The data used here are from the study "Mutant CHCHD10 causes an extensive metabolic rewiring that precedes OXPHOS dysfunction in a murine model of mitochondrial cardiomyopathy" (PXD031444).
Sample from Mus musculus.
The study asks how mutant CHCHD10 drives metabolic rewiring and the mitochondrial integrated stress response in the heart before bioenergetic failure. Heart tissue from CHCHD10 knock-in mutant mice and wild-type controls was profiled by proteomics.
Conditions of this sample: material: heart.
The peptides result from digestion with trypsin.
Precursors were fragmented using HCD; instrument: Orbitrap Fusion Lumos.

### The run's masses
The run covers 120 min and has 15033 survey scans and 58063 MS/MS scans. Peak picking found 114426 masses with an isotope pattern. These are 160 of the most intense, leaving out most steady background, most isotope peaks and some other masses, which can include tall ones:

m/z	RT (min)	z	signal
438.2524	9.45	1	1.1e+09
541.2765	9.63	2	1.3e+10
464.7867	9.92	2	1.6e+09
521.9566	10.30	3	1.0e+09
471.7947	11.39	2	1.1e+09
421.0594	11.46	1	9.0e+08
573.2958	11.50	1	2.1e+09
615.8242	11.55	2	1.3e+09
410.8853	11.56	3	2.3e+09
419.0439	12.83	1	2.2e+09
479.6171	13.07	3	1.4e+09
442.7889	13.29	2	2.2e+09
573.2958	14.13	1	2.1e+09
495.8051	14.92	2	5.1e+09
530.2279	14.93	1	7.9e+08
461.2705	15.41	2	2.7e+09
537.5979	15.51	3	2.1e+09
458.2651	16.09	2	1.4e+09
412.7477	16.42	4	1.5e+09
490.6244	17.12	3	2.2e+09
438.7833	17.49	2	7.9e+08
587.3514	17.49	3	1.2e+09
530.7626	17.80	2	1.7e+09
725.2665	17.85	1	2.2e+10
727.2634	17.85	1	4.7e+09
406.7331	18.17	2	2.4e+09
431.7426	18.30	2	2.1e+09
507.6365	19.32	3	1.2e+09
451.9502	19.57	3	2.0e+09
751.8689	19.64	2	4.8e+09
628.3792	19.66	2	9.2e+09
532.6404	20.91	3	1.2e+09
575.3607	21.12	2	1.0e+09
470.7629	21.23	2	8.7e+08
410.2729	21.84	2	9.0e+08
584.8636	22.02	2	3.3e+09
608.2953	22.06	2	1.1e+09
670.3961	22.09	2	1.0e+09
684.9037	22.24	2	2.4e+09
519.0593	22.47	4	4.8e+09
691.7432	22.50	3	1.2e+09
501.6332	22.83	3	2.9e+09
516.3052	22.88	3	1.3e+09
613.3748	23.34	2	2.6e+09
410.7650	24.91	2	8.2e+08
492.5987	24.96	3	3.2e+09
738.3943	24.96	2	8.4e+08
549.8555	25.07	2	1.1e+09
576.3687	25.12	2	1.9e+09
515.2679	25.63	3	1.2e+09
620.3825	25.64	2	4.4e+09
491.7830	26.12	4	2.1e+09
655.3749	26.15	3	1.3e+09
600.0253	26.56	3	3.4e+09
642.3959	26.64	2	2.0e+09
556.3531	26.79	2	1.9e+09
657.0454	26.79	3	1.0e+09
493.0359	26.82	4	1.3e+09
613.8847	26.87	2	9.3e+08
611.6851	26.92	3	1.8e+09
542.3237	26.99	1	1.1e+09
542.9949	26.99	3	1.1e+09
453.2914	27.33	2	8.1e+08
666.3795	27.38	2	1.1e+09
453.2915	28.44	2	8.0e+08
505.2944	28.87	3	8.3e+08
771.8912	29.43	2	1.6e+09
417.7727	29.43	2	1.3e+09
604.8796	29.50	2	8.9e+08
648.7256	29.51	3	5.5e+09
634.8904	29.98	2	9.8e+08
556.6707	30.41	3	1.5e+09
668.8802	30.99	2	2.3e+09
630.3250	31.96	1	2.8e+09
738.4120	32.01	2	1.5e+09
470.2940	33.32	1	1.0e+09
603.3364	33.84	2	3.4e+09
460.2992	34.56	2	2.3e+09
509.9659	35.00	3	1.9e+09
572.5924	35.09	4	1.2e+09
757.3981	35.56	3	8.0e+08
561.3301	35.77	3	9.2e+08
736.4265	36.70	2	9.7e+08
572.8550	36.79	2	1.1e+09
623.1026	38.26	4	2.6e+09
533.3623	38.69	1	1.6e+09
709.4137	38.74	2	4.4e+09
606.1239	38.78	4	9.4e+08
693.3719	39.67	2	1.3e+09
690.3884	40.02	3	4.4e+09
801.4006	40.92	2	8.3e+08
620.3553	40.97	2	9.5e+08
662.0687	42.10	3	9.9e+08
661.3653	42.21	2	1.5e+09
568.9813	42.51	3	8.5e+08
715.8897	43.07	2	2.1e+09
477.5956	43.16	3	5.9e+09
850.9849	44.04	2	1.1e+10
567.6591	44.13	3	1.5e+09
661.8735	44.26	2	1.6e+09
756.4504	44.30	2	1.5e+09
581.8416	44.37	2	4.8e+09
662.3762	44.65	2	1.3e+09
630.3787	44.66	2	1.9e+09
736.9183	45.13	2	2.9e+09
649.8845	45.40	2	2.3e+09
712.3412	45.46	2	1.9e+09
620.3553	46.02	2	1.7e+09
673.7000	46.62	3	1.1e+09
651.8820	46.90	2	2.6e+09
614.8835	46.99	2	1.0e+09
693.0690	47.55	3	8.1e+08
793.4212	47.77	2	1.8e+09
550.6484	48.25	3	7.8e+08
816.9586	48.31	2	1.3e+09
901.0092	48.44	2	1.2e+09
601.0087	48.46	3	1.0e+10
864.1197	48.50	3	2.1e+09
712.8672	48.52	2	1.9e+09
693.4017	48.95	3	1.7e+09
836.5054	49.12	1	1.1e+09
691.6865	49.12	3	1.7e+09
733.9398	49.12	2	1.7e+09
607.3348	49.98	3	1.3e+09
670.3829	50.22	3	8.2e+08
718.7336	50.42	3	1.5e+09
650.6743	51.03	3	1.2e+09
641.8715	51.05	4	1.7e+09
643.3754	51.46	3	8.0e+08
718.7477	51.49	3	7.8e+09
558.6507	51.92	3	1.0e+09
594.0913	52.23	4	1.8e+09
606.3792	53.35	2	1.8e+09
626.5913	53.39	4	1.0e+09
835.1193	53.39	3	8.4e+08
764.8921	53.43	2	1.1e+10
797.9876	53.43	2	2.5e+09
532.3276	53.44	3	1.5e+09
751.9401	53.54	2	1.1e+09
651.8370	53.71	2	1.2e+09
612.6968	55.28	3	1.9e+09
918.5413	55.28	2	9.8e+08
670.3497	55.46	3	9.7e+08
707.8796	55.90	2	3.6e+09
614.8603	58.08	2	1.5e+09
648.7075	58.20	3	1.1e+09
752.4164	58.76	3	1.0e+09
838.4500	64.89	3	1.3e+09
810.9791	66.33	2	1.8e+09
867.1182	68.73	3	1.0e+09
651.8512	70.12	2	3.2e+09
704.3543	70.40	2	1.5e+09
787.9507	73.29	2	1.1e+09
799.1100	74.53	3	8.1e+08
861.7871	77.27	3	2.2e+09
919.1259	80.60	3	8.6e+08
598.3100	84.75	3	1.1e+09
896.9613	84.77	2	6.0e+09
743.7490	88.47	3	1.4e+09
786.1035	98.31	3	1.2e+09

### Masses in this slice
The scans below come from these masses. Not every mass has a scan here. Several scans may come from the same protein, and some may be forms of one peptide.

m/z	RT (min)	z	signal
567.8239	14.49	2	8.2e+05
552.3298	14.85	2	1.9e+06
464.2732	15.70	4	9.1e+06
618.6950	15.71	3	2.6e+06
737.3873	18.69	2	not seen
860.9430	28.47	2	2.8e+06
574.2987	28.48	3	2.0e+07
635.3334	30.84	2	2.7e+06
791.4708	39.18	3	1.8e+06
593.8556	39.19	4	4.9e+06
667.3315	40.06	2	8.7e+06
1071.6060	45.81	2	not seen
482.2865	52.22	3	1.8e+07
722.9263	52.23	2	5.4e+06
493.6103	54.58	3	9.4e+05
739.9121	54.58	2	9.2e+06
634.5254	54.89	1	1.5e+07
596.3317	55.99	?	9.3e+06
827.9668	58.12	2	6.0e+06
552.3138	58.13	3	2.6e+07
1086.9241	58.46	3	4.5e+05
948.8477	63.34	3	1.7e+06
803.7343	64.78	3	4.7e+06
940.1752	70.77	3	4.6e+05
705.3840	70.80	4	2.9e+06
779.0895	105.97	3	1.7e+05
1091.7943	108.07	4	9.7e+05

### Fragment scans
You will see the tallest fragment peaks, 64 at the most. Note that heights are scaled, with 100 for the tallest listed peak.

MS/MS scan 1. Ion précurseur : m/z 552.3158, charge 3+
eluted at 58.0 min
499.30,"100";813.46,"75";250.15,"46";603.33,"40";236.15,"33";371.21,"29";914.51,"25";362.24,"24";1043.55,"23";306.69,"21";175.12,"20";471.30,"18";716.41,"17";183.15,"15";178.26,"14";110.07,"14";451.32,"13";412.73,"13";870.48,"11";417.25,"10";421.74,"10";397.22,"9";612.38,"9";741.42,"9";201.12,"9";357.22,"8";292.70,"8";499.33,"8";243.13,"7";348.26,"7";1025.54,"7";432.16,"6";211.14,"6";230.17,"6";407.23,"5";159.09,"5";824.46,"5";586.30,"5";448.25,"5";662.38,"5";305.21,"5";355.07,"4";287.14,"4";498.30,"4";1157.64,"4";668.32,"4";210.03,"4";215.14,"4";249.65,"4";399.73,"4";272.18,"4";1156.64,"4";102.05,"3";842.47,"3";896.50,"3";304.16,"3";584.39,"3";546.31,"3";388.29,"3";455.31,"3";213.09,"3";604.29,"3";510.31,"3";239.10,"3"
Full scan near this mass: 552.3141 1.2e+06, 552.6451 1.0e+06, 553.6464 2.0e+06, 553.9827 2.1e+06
Leading candidate: [TMTpro]-GHLETPIWIER (secure, 99%)
Source protein: Neutral alpha-glucosidase AB (Ganab, Q8BHN3)
Interpreted peaks:
- immonium E, 102.05
- immonium H, 110.07
- immonium W, 159.09
- y1, 175.12
- internal PI-28, 183.15
- internal PI, 211.14
- internal LE-28, 215.14
- internal LE, 243.13
- b2^2, 250.15
- y2-17, 287.14
- y2, 304.16
- whole tag, 305.21
- b3^2, 306.69
- b1, 362.24
- b4^2, 371.21
- internal PIW, 397.22
- y6^2, 407.23
- b5-18^2, 412.73
- y3, 417.25
- b5^2, 421.74
- a2, 471.30
- b2, 499.30
- internal PIWI, 510.31
- precursor-18^3, 546.31
- a3, 584.39
- y4-17, 586.30
- y4, 603.33
- b3, 612.38
- y5, 716.41
- b4, 741.42
- y6, 813.46
- b5-18, 824.46
- b5, 842.47
- y7-18, 896.50
- y7, 914.51
- y8-18, 1025.54
- y8, 1043.55
- y9, 1156.64
- y9 M+1, 1157.64

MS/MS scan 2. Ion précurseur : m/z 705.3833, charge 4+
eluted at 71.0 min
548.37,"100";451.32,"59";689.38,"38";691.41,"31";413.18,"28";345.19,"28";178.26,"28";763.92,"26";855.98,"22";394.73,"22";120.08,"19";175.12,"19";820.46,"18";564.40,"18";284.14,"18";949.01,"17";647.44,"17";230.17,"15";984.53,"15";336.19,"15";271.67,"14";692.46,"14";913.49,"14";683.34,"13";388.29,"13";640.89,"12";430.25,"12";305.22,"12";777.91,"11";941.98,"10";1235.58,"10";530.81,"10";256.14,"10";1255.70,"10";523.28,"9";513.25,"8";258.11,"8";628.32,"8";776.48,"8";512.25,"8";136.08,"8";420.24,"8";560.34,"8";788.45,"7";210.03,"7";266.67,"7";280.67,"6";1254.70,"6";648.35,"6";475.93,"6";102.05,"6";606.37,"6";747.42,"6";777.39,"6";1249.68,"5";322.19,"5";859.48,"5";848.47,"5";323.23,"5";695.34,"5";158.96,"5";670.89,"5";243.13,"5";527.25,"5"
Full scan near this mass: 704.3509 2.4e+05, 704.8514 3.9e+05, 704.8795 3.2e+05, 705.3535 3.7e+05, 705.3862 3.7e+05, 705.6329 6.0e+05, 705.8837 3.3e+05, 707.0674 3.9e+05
Leading candidate: [TMTpro]-MAEQDNK[TMTpro]EAQEMIGALK[TMTpro] (probable, 90%)
Source protein: Cytospin-A (Specc1l, Q2KN98)
Interpreted peaks:
- immonium E, 102.05
- whole tag, 305.22
- y1, 451.32
- y2, 564.40
- y4, 692.46
- b8^2, 777.91
- b11^2, 941.98

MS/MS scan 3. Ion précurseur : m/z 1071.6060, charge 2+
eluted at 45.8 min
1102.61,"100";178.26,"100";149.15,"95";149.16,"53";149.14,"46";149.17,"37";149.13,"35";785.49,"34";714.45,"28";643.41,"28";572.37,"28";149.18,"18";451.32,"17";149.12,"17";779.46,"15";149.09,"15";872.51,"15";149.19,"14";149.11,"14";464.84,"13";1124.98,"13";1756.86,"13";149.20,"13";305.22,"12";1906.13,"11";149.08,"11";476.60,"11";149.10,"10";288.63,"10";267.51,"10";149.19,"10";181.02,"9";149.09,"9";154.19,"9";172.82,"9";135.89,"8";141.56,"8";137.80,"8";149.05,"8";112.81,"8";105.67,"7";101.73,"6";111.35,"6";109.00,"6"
Leading candidate: [TMTpro]-PGLAAASPAPPEAQEK[TMTpro] (secure, 99%)
Source protein: Cytochrome c oxidase copper chaperone (Cox17, P56394)
Interpreted peaks:
- whole tag, 305.22
- y1, 451.32
- b3, 572.37
- b4, 643.41
- b5, 714.45
- y4, 779.46
- b6, 785.49
- b7, 872.51
- y7, 1102.61

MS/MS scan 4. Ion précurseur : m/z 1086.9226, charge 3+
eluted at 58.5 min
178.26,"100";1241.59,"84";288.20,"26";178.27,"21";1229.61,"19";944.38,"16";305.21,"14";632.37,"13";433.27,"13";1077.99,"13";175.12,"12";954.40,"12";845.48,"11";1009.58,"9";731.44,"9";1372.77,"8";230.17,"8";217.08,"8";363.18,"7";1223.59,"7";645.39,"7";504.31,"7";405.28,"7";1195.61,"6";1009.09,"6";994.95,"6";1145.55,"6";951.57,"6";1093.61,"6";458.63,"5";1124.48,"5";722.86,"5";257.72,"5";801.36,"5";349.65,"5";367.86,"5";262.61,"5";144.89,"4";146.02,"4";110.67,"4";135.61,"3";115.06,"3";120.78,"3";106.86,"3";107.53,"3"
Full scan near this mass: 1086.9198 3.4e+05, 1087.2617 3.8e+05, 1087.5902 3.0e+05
Leading candidate: no confident match

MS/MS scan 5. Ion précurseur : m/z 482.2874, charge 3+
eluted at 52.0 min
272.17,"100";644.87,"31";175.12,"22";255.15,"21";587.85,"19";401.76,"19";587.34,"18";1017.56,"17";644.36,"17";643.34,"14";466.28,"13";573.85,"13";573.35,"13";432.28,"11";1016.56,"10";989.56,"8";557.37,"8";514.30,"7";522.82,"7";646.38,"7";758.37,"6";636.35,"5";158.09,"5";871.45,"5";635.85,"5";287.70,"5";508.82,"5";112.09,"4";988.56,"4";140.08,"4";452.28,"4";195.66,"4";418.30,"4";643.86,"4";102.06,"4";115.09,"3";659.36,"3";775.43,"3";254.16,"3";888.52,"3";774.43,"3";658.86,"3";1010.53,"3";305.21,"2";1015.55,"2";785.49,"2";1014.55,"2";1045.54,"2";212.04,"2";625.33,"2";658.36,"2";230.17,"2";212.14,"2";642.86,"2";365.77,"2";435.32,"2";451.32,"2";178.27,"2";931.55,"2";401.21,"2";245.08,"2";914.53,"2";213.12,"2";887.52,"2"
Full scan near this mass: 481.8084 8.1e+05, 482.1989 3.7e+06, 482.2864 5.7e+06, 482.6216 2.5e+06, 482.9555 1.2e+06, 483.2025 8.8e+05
Leading candidate: [TMTpro]-IRIDELEPR (secure, 99%)
Source protein: Neutral alpha-glucosidase AB (Ganab, Q8BHN3)
Interpreted peaks:
- immonium E, 102.06
- immonium R-17, 112.09
- y1-17, 158.09
- y1, 175.12
- internal DE, 245.08
- y2-18, 254.16
- y2-17, 255.15
- y2, 272.17
- b2^2, 287.70
- whole tag, 305.21
- y3, 401.21
- b4^2, 401.76
- b1, 418.30
- b5^2, 466.28
- y4, 514.30
- b6^2, 522.82
- b2-17, 557.37
- b7^2, 587.34
- b7^2 M+1, 587.85
- y5-18, 625.33
- y5, 643.34
- y6, 758.37
- b4-17, 785.49
- y7, 871.45
- b5-17, 914.53
- b5, 931.55
- y8-17, 1010.53

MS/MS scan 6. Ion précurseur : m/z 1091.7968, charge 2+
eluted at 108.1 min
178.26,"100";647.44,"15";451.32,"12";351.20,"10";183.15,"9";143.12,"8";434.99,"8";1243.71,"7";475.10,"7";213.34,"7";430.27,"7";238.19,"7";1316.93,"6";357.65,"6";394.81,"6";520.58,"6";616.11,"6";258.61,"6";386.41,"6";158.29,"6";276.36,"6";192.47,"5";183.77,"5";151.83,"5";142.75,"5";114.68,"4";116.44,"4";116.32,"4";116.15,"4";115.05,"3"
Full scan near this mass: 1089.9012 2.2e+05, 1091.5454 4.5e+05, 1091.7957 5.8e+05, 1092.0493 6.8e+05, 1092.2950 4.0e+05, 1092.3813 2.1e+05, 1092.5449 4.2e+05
Leading candidate: none found

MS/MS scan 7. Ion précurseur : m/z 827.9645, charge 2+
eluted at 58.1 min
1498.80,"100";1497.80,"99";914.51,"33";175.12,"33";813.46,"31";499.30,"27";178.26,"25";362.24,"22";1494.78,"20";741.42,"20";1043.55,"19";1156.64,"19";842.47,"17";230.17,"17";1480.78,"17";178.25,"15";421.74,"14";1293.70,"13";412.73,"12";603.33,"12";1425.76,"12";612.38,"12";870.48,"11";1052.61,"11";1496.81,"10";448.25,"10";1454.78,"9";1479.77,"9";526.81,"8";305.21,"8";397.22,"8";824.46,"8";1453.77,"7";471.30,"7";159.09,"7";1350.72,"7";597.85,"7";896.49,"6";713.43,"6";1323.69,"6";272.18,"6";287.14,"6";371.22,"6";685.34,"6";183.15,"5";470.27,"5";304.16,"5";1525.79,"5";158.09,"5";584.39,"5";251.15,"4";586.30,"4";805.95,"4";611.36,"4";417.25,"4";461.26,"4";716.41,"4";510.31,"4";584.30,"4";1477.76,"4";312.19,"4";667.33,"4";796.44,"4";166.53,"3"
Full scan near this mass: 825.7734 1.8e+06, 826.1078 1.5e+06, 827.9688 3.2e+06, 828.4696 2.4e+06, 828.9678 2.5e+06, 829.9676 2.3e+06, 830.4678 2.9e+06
The same neutral mass as scan 1, in a different charge state and at about the same time. The peaks in common include scan 1's y2, y3, y4, y5, y6, y7, y8 and y9.
Leading candidate: [TMTpro]-GHLETPIWIER (secure, 99%)
Source protein: Neutral alpha-glucosidase AB (Ganab, Q8BHN3)
Interpreted peaks:
- y1-17, 158.09
- immonium W, 159.09
- y1, 175.12
- internal HL, 251.15
- y2-17, 287.14
- y2, 304.16
- whole tag, 305.21
- internal TPI, 312.19
- b1, 362.24
- internal PIW, 397.22
- b5-18^2, 412.73
- y3, 417.25
- b5^2, 421.74
- b6-18^2, 461.26
- b6^2, 470.27
- a2, 471.30
- b2, 499.30
- internal PIWI, 510.31
- b7^2, 526.81
- a3, 584.39
- y4-17, 586.30
- y4, 603.33
- b3, 612.38
- a4, 713.43
- y5, 716.41
- b4, 741.42
- y6-17, 796.44
- y6, 813.46
- b5-18, 824.46
- b5, 842.47
- y7-18, 896.49
- y7, 914.51
- y8, 1043.55
- b7, 1052.61
- y9, 1156.64
- y10, 1293.70

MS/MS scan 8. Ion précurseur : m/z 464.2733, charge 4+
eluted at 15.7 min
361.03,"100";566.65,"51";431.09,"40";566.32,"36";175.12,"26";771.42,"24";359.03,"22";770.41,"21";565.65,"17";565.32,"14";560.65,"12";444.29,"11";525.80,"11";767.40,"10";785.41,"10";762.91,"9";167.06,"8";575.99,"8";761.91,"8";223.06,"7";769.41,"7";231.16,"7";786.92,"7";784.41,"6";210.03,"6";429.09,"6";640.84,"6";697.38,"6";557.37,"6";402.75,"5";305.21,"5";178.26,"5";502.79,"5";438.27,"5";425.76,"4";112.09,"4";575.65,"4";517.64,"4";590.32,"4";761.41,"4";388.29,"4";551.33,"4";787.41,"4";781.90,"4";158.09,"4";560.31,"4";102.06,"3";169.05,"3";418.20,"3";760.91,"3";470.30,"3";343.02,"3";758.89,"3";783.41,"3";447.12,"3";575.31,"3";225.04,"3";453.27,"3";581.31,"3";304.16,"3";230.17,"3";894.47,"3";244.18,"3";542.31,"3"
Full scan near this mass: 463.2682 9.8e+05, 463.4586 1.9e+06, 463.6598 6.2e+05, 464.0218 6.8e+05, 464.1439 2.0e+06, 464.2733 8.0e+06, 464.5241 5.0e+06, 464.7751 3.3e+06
Leading candidate: [TMTpro]-RITEAEK[TMTpro]NER (secure, 99%)
Source protein: Ezrin (Ezr, P26040)
Interpreted peaks:
- immonium E, 102.06
- immonium R-17, 112.09
- y1-17, 158.09
- y1, 175.12
- b1^2, 231.16
- y2, 304.16
- whole tag, 305.21
- b4^2, 402.75
- y3, 418.20
- y4^2, 425.76
- b5^2, 438.27
- b6^2, 502.79
- b8^3, 517.64
- y6^2, 525.80
- b2-17, 557.37
- y7-18^2, 581.31
- y7^2, 590.32
- y8^2, 640.84
- y9^2, 697.38

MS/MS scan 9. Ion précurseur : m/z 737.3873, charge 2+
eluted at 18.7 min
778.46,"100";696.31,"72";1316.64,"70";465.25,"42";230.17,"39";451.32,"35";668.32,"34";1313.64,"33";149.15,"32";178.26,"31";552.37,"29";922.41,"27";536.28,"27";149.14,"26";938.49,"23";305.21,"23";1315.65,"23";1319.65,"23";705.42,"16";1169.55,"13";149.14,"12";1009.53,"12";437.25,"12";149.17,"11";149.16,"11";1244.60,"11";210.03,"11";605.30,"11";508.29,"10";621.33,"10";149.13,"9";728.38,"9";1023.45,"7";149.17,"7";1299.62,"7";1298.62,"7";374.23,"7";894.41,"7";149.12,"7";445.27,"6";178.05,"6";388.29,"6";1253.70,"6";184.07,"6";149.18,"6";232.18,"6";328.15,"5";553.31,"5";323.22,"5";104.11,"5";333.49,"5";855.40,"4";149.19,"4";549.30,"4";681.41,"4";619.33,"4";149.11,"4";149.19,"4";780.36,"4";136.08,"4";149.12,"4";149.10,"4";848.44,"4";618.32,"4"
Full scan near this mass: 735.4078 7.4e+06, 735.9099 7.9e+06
Leading candidate: [TMTpro]-C[Carbamidomethyl]AC[Carbamidomethyl]PETK[TMTpro] (secure, 99%)
Source protein: Cytochrome c oxidase copper chaperone (Cox17, P56394)
Interpreted peaks:
- whole tag, 305.21
- internal PET, 328.15
- a1, 437.25
- y1, 451.32
- b1, 465.25
- a2, 508.29
- b2, 536.28
- y2, 552.37
- a3, 668.32
- y3, 681.41
- b3, 696.31
- precursor-18^2, 728.38
- y4, 778.46
- a5, 894.41
- b5, 922.41
- y5, 938.49
- y6, 1009.53
- b6, 1023.45

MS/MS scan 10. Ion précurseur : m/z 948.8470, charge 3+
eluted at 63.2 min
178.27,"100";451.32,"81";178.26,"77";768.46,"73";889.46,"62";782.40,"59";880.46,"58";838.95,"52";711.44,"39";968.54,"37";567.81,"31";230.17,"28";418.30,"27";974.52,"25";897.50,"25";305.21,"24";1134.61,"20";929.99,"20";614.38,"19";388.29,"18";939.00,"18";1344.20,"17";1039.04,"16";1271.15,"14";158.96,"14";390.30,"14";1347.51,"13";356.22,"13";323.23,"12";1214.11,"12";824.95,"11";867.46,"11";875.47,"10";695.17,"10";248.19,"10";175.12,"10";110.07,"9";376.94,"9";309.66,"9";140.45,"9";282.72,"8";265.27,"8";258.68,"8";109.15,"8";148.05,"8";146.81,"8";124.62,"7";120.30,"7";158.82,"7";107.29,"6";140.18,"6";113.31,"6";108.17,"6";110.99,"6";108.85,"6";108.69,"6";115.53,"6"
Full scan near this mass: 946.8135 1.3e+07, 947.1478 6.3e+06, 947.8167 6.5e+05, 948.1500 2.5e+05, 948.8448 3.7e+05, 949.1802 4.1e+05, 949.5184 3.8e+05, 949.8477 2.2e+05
Leading candidate: [TMTpro]-LSVSGRDDNSVELTVAEGPYK[TMTpro] (secure, 99%)
Source protein: Neutral alpha-glucosidase AB (Ganab, Q8BHN3)
Interpreted peaks:
- whole tag, 305.21
- y3^2, 356.22
- a1, 390.30
- b1, 418.30
- y1, 451.32
- b8^2, 567.81
- y2, 614.38
- y3, 711.44
- y4, 768.46
- b12^2, 782.40
- b13^2, 838.95
- b14^2, 889.46
- y5, 897.50
- b15-18^2, 929.99
- b15^2, 939.00
- y6, 968.54
- b16^2, 974.52
- b17^2, 1039.04
- b8, 1134.61
- y20^2, 1214.11

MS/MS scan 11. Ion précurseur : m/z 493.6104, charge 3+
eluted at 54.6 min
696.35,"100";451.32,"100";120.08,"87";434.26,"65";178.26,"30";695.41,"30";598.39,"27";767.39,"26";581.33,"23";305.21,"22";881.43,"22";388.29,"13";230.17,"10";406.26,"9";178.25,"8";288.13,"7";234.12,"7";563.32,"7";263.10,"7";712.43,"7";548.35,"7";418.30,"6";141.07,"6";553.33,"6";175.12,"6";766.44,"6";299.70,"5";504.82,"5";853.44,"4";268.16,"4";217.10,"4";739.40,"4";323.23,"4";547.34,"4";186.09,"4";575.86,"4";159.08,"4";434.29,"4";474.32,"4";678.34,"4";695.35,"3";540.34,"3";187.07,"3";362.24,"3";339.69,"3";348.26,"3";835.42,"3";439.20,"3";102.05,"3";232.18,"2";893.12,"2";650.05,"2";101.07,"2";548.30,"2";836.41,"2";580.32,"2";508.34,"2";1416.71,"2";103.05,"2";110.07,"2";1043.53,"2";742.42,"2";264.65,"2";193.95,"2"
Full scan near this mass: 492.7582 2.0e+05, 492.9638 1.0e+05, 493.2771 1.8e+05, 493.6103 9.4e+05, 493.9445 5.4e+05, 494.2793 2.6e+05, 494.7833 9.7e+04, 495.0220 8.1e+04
Leading candidate: [TMTpro]-EFDANFK[TMTpro] (secure, 98%)
Source protein: Large ribosomal subunit protein mL45 (Mrpl45, Q9D0Q7)
Interpreted peaks:
- immonium E, 102.05
- immonium F, 120.08
- internal DA-28, 159.08
- internal AN, 186.09
- internal DA, 187.07
- internal FD, 263.10
- y2^2, 299.70
- whole tag, 305.21
- a1, 406.26
- b1, 434.26
- y1-17, 434.29
- y1, 451.32
- a2, 553.33
- b2-18, 563.32
- b2, 581.33
- y2, 598.39
- b3-18, 678.34
- y3-17, 695.41
- b3, 696.35
- y3, 712.43
- a4, 739.40
- y4-17, 766.44
- b4, 767.39
- a5, 853.44
- b5, 881.43

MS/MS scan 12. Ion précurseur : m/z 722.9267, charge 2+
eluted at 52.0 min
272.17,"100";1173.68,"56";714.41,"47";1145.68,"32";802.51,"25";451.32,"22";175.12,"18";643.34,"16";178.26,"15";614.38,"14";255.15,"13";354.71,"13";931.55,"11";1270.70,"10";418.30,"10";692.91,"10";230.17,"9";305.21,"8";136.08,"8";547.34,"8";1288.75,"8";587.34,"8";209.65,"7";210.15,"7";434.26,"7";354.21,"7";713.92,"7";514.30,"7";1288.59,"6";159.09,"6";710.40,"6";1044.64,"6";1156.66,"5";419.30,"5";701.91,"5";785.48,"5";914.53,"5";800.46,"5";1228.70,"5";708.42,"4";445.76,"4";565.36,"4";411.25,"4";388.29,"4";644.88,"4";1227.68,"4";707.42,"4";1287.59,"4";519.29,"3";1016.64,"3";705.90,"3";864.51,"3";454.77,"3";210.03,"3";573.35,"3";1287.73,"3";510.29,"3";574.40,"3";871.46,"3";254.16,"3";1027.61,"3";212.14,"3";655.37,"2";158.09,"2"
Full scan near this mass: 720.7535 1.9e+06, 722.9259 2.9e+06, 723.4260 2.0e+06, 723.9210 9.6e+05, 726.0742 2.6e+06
Same neutral mass as scan 5, at another charge and at about the same time. Shared peaks include scan 5's b1, b5, b7^2, y1, y2, y4, y5 and y7.
Leading candidate: [TMTpro]-IRIDELEPR (secure, 99%)
Source protein: Neutral alpha-glucosidase AB (Ganab, Q8BHN3)
Interpreted peaks:
- y1-17, 158.09
- y1, 175.12
- y2-18, 254.16
- y2-17, 255.15
- y2, 272.17
- whole tag, 305.21
- b1, 418.30
- y4, 514.30
- b2, 574.40
- b7^2, 587.34
- y5, 643.34
- precursor-18^2, 713.92
- precursor-17^2, 714.41
- b4-17, 785.48
- b4, 802.51
- y7, 871.46
- b5-17, 914.53
- b5, 931.55
- a6, 1016.64
- b6-17, 1027.61
- b6, 1044.64
- a7, 1145.68
- b7-17, 1156.66
- b7, 1173.68

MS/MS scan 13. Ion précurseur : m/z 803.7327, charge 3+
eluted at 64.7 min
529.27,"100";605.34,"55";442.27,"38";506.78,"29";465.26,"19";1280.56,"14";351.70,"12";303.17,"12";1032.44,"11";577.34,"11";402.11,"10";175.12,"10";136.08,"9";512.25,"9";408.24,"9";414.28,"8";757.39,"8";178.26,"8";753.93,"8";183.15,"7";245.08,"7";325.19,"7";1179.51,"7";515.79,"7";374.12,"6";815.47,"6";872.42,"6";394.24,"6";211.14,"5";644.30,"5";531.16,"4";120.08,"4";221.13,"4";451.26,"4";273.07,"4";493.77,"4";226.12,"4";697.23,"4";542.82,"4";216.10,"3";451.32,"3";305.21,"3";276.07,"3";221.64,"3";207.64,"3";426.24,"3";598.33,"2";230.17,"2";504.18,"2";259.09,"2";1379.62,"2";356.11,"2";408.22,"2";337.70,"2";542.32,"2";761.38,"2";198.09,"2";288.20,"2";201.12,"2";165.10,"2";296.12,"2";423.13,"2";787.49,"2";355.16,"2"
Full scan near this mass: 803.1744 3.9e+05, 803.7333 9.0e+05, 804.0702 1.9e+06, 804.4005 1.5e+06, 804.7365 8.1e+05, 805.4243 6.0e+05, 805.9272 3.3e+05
Leading candidate: [TMTpro]-HYPLNTVTFC[Carbamidomethyl]DLDPQER (secure, 99%)
Source protein: Tensin-1 (Tns1, E9Q0S6)
Interpreted peaks:
- immonium F, 120.08
- immonium Y, 136.08
- y1, 175.12
- internal PL-28, 183.15
- internal NT-18, 198.09
- internal TV, 201.12
- internal PL, 211.14
- internal NT, 216.10
- b1^2, 221.64
- internal PQ, 226.12
- internal C[Carbamidomethyl]D, 276.07
- b2^2, 303.17
- whole tag, 305.21
- internal PLN, 325.19
- b3^2, 351.70
- internal PQE, 355.16
- b4^2, 408.24
- a1, 414.28
- internal FC[Carbamidomethyl]D, 423.13
- internal PLNT, 426.24
- b1, 442.27
- b5^2, 465.26
- internal C[Carbamidomethyl]DLD, 504.18
- b6-18^2, 506.78
- y4-17, 512.25
- b6^2, 515.79
- y4, 529.27
- a2, 577.34
- b2, 605.34
- y5, 644.30
- y6, 757.39
- b4, 815.47
- y7, 872.42
- y8, 1032.44
- y9, 1179.51
- y10, 1280.56
- y11, 1379.62

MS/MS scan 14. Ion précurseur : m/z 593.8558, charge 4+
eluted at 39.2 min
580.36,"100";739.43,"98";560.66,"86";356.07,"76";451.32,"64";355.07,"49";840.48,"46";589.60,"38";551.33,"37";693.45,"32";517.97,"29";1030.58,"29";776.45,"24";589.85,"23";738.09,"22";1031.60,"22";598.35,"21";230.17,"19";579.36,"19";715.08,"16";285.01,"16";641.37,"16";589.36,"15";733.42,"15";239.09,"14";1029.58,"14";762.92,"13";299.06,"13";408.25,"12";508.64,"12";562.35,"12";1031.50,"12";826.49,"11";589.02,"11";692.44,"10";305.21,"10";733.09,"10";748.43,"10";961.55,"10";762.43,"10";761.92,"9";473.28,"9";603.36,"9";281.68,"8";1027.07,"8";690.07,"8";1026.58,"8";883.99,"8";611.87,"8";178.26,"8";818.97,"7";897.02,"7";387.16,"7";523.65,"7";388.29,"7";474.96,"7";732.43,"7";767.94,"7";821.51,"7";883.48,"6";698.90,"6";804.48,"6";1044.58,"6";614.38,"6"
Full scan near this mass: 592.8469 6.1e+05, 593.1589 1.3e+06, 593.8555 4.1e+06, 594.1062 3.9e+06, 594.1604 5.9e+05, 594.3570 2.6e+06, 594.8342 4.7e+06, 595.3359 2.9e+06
Leading candidate: [TMTpro]-RAEK[TMTpro]ELSEQIEK[TMTpro] (secure, 98%)
Source protein: Ezrin (Ezr, P26040)
Interpreted peaks:
- y2-18^2, 281.68
- whole tag, 305.21
- b5^3, 408.25
- y1, 451.32
- b7^3, 474.96
- b8^3, 517.97
- b9^3, 560.66
- y2-18, 562.35
- y2, 580.36
- precursor-18^4, 589.36
- precursor-17^4, 589.60
- precursor-17^4 M+1, 589.85
- b10^3, 598.35
- b5-17^2, 603.36
- b5^2, 611.87
- b11^3, 641.37
- y3, 693.45
- internal AEK[TMTpro]E, 762.43
- b8-17^2, 767.94
- b8^2, 776.45
- y4-17, 804.48
- y4, 821.51
- b9^2, 840.48
- b10^2, 897.02
- b11^2, 961.55

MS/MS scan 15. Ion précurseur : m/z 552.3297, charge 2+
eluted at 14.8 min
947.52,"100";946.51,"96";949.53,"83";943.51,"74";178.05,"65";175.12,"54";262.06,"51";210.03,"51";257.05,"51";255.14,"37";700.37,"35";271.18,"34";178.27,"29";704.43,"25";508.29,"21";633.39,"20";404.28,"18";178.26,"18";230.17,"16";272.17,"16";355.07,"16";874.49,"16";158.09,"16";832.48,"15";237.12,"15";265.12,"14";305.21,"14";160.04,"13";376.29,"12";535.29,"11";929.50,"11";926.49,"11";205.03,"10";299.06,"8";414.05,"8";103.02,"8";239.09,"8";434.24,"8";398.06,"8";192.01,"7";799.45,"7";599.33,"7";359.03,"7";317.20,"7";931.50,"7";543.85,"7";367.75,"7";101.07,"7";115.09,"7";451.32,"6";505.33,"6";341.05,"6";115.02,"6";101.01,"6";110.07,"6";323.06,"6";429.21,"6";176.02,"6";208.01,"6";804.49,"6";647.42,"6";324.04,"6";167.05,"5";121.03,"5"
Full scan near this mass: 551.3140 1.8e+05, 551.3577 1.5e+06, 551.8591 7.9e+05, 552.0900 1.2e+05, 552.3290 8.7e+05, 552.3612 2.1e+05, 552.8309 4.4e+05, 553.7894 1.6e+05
Leading candidate: [TMTpro]-VTAGAQPR (secure, 99%)
Source protein: Ubiquitin thioesterase otulin (Otulin, Q3UCV8)
Interpreted peaks:
- immonium Q, 101.07
- y1-17, 158.09
- y1, 175.12
- y2-17, 255.14
- y2, 272.17
- whole tag, 305.21
- a1, 376.29
- b1, 404.28
- b2, 505.33
- y6, 599.33
- b4, 633.39
- y7, 700.37
- b5, 704.43
- a6, 804.49
- b6, 832.48

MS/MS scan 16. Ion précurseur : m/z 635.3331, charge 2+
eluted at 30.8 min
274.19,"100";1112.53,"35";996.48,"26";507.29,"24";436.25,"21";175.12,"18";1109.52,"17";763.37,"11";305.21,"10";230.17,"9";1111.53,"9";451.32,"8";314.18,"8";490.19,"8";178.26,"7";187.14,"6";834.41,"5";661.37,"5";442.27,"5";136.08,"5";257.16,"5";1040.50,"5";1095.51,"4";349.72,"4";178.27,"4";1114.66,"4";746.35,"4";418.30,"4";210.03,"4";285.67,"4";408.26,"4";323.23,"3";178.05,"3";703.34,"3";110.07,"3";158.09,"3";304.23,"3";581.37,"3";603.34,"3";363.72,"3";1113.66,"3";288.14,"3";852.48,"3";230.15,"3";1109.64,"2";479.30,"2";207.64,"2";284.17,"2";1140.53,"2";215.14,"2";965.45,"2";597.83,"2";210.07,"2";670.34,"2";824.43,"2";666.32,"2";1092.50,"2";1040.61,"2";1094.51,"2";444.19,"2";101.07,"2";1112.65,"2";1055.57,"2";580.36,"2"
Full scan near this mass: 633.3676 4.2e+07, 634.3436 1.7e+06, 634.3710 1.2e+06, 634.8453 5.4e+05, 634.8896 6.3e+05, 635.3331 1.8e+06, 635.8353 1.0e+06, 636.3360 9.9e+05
Leading candidate: [TMTpro]-MAPGYGDVR (secure, 99%)
Source protein: Trafficking protein particle complex subunit 13 (Trappc13, Q3TIR1)
Interpreted peaks:
- immonium Y, 136.08
- y1-17, 158.09
- y1, 175.12
- y2-17, 257.16
- y2, 274.19
- whole tag, 305.21
- a1, 408.26
- b1, 436.25
- a2, 479.30
- internal PGYGD, 490.19
- b2, 507.29
- b4, 661.37
- y6, 666.32
- y7-17, 746.35
- y7, 763.37
- b5, 824.43
- y8, 834.41
- b7, 996.48

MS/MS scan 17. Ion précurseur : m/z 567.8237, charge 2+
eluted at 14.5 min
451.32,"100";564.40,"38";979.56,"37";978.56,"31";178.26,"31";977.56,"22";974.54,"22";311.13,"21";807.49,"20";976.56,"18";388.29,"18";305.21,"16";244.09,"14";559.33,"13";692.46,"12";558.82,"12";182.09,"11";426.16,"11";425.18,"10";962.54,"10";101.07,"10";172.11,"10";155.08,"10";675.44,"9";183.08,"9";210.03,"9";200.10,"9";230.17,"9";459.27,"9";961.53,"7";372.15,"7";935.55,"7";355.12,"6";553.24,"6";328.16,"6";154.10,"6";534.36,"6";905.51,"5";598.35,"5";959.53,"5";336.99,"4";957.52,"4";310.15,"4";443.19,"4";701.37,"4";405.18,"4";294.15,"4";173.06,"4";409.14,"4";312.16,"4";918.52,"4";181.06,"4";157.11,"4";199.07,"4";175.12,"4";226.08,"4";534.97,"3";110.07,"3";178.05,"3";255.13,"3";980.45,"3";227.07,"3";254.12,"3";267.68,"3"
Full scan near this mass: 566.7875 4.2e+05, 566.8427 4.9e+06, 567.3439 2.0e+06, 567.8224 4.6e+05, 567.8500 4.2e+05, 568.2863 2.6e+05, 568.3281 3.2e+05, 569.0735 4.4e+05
Leading candidate: QAQDQIK[TMTpro] (secure, 99%)
Source protein: Ezrin (Ezr, P26040)
Interpreted peaks:
- a1, 101.07
- a2, 172.11
- b2-18, 182.09
- b2-17, 183.08
- b2, 200.10
- internal QD, 244.09
- whole tag, 305.21
- b3-18, 310.15
- b3-17, 311.13
- b3, 328.16
- internal QDQ, 372.15
- b4-18, 425.18
- b4-17, 426.16
- b4, 443.19
- y1, 451.32
- y5-18^2, 459.27
- b5-18, 553.24
- precursor-18^2, 558.82
- y2, 564.40
- y3-17, 675.44
- y3, 692.46
- y4, 807.49
- y5-17, 918.52
- y5, 935.55

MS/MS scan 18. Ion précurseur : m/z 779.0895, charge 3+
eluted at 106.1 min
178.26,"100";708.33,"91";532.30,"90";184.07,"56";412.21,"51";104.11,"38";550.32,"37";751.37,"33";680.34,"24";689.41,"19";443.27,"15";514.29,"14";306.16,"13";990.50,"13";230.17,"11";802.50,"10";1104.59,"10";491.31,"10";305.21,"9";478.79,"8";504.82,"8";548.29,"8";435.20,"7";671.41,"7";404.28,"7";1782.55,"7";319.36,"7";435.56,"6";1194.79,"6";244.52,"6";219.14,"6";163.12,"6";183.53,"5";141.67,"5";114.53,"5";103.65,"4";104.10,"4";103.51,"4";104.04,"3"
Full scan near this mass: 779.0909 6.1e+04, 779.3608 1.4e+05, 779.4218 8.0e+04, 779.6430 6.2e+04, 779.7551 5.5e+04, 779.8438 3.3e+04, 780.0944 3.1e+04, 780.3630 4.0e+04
Leading candidate: [TMTpro]-VSPTLTAEELTNQVLEMR (probable, 90%)
Source protein: Arf-GAP with Rho-GAP domain, ANK repeat and PH domain-containing protein 3 (Arap3, Q8R5G7)
Interpreted peaks:
- whole tag, 305.21
- y2, 306.16
- b1, 404.28
- y3, 435.20
- b2, 491.31
- y4, 548.29
- b4-18, 671.41
- b4, 689.41
- b5, 802.50
- y8, 990.50

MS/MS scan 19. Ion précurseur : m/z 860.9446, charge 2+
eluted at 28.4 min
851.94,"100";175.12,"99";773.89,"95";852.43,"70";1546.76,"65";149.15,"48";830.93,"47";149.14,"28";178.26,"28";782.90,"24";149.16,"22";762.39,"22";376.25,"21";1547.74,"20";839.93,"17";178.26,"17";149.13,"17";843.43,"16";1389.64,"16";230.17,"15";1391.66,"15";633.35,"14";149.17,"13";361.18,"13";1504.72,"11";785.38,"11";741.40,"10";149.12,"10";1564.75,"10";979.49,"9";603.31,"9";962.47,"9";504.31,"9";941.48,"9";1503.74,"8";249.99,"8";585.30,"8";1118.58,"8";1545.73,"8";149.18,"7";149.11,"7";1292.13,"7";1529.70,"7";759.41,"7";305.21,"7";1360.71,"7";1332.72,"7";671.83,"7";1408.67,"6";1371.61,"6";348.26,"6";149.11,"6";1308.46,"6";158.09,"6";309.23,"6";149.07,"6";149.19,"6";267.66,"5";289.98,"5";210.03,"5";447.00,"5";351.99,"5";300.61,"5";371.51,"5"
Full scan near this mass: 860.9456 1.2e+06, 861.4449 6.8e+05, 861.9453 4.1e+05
Leading candidate: [TMTpro]-AQEEAERLEADR (secure, 99%)
Source protein: Ezrin (Ezr, P26040)
Interpreted peaks:
- y1-17, 158.09
- y1, 175.12
- whole tag, 305.21
- a1, 348.26
- y3, 361.18
- b1, 376.25
- b2, 504.31
- y5-18, 585.30
- y5, 603.31
- b3, 633.35
- y6-18, 741.40
- y6, 759.41
- b4, 762.39
- b11^2, 773.89
- precursor-18^2, 851.94
- precursor-17^2, 852.43
- y8-18, 941.48
- b6, 962.47
- b7, 1118.58
- b9, 1360.71
- b11, 1546.76

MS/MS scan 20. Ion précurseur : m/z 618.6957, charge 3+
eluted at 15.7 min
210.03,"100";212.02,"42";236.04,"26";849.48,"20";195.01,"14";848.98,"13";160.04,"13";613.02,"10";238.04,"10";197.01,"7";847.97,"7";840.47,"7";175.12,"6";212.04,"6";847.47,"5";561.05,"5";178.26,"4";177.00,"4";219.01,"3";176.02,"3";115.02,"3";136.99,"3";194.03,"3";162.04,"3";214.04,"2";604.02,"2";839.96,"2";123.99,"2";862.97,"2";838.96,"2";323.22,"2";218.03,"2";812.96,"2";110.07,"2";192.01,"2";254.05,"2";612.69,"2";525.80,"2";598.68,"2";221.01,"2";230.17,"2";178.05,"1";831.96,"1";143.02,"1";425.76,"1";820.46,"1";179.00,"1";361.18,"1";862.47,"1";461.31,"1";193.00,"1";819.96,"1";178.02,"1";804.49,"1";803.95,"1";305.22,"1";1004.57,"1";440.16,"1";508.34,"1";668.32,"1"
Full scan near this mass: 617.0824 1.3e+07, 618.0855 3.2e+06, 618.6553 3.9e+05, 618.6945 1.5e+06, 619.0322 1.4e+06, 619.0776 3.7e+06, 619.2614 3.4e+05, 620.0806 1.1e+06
The same neutral mass as scan 8, at another charge and at about the same time. Shared peaks include scan 8's y1, y4^2 and y6^2.
Leading candidate: [TMTpro]-RITEAEK[TMTpro]NER (probable, 90%)
Source protein: Ezrin (Ezr, P26040)
Interpreted peaks:
- y1, 175.12
- whole tag, 305.22
- y4^2, 425.76
- b1, 461.31
- y6^2, 525.80
- precursor-18^3, 612.69
- precursor-17^3, 613.02
- b4, 804.49
- b9-17^2, 831.96
- b6, 1004.57

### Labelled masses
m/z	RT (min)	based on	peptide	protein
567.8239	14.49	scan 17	QAQDQIK[TMTpro]	Ezr
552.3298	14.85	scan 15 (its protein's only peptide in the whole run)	[TMTpro]-VTAGAQPR	Otulin (rests on one peptide)
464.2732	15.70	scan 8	[TMTpro]-RITEAEK[TMTpro]NER	Ezr
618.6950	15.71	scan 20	[TMTpro]-RITEAEK[TMTpro]NER	Ezr
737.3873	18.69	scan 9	[TMTpro]-C[Carbamidomethyl]AC[Carbamidomethyl]PETK[TMTpro]	Cox17
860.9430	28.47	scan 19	[TMTpro]-AQEEAERLEADR	Ezr
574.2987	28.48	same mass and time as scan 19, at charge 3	[TMTpro]-AQEEAERLEADR	Ezr
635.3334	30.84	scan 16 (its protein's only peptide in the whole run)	[TMTpro]-MAPGYGDVR	Trappc13 (rests on one peptide)
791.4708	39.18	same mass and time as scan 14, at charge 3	[TMTpro]-RAEK[TMTpro]ELSEQIEK[TMTpro]	Ezr
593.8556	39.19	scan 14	[TMTpro]-RAEK[TMTpro]ELSEQIEK[TMTpro]	Ezr
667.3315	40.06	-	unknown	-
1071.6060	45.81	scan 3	[TMTpro]-PGLAAASPAPPEAQEK[TMTpro]	Cox17
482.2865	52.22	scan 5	[TMTpro]-IRIDELEPR	Ganab
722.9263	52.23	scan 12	[TMTpro]-IRIDELEPR	Ganab
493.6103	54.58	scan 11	[TMTpro]-EFDANFK[TMTpro]	Mrpl45
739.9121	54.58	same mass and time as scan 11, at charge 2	[TMTpro]-EFDANFK[TMTpro]	Mrpl45
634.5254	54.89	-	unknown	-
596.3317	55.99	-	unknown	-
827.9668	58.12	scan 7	[TMTpro]-GHLETPIWIER	Ganab
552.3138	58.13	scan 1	[TMTpro]-GHLETPIWIER	Ganab
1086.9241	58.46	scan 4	unknown	-
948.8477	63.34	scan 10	[TMTpro]-LSVSGRDDNSVELTVAEGPYK[TMTpro]	Ganab
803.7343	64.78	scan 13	[TMTpro]-HYPLNTVTFC[Carbamidomethyl]DLDPQER	Tns1
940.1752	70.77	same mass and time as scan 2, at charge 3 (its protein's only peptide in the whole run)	[TMTpro]-MAEQDNK[TMTpro]EAQEMIGALK[TMTpro]	Specc1l (rests on one peptide)
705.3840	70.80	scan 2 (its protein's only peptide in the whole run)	[TMTpro]-MAEQDNK[TMTpro]EAQEMIGALK[TMTpro]	Specc1l (rests on one peptide)
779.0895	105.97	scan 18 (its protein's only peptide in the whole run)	[TMTpro]-VSPTLTAEELTNQVLEMR	Arap3 (rests on one peptide)
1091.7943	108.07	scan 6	unknown	-

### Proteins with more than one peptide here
- Scans 1, 5, 7, 10 and 12: 3 peptides of Neutral alpha-glucosidase AB (Ganab, Q8BHN3). These scans cover residues 101-109, 128-148 and 881-891 of its 944 residues.
- Scans 3 and 9: 2 peptides of Cytochrome c oxidase copper chaperone (Cox17, P56394). These scans cover residues 2-17 and 24-30 of its 63 residues.
- Scans 8, 14, 17, 19 and 20: 4 peptides of Ezrin (Ezr, P26040). These scans cover residues 360-371, 382-393, 406-412 and 517-526 of its 586 residues.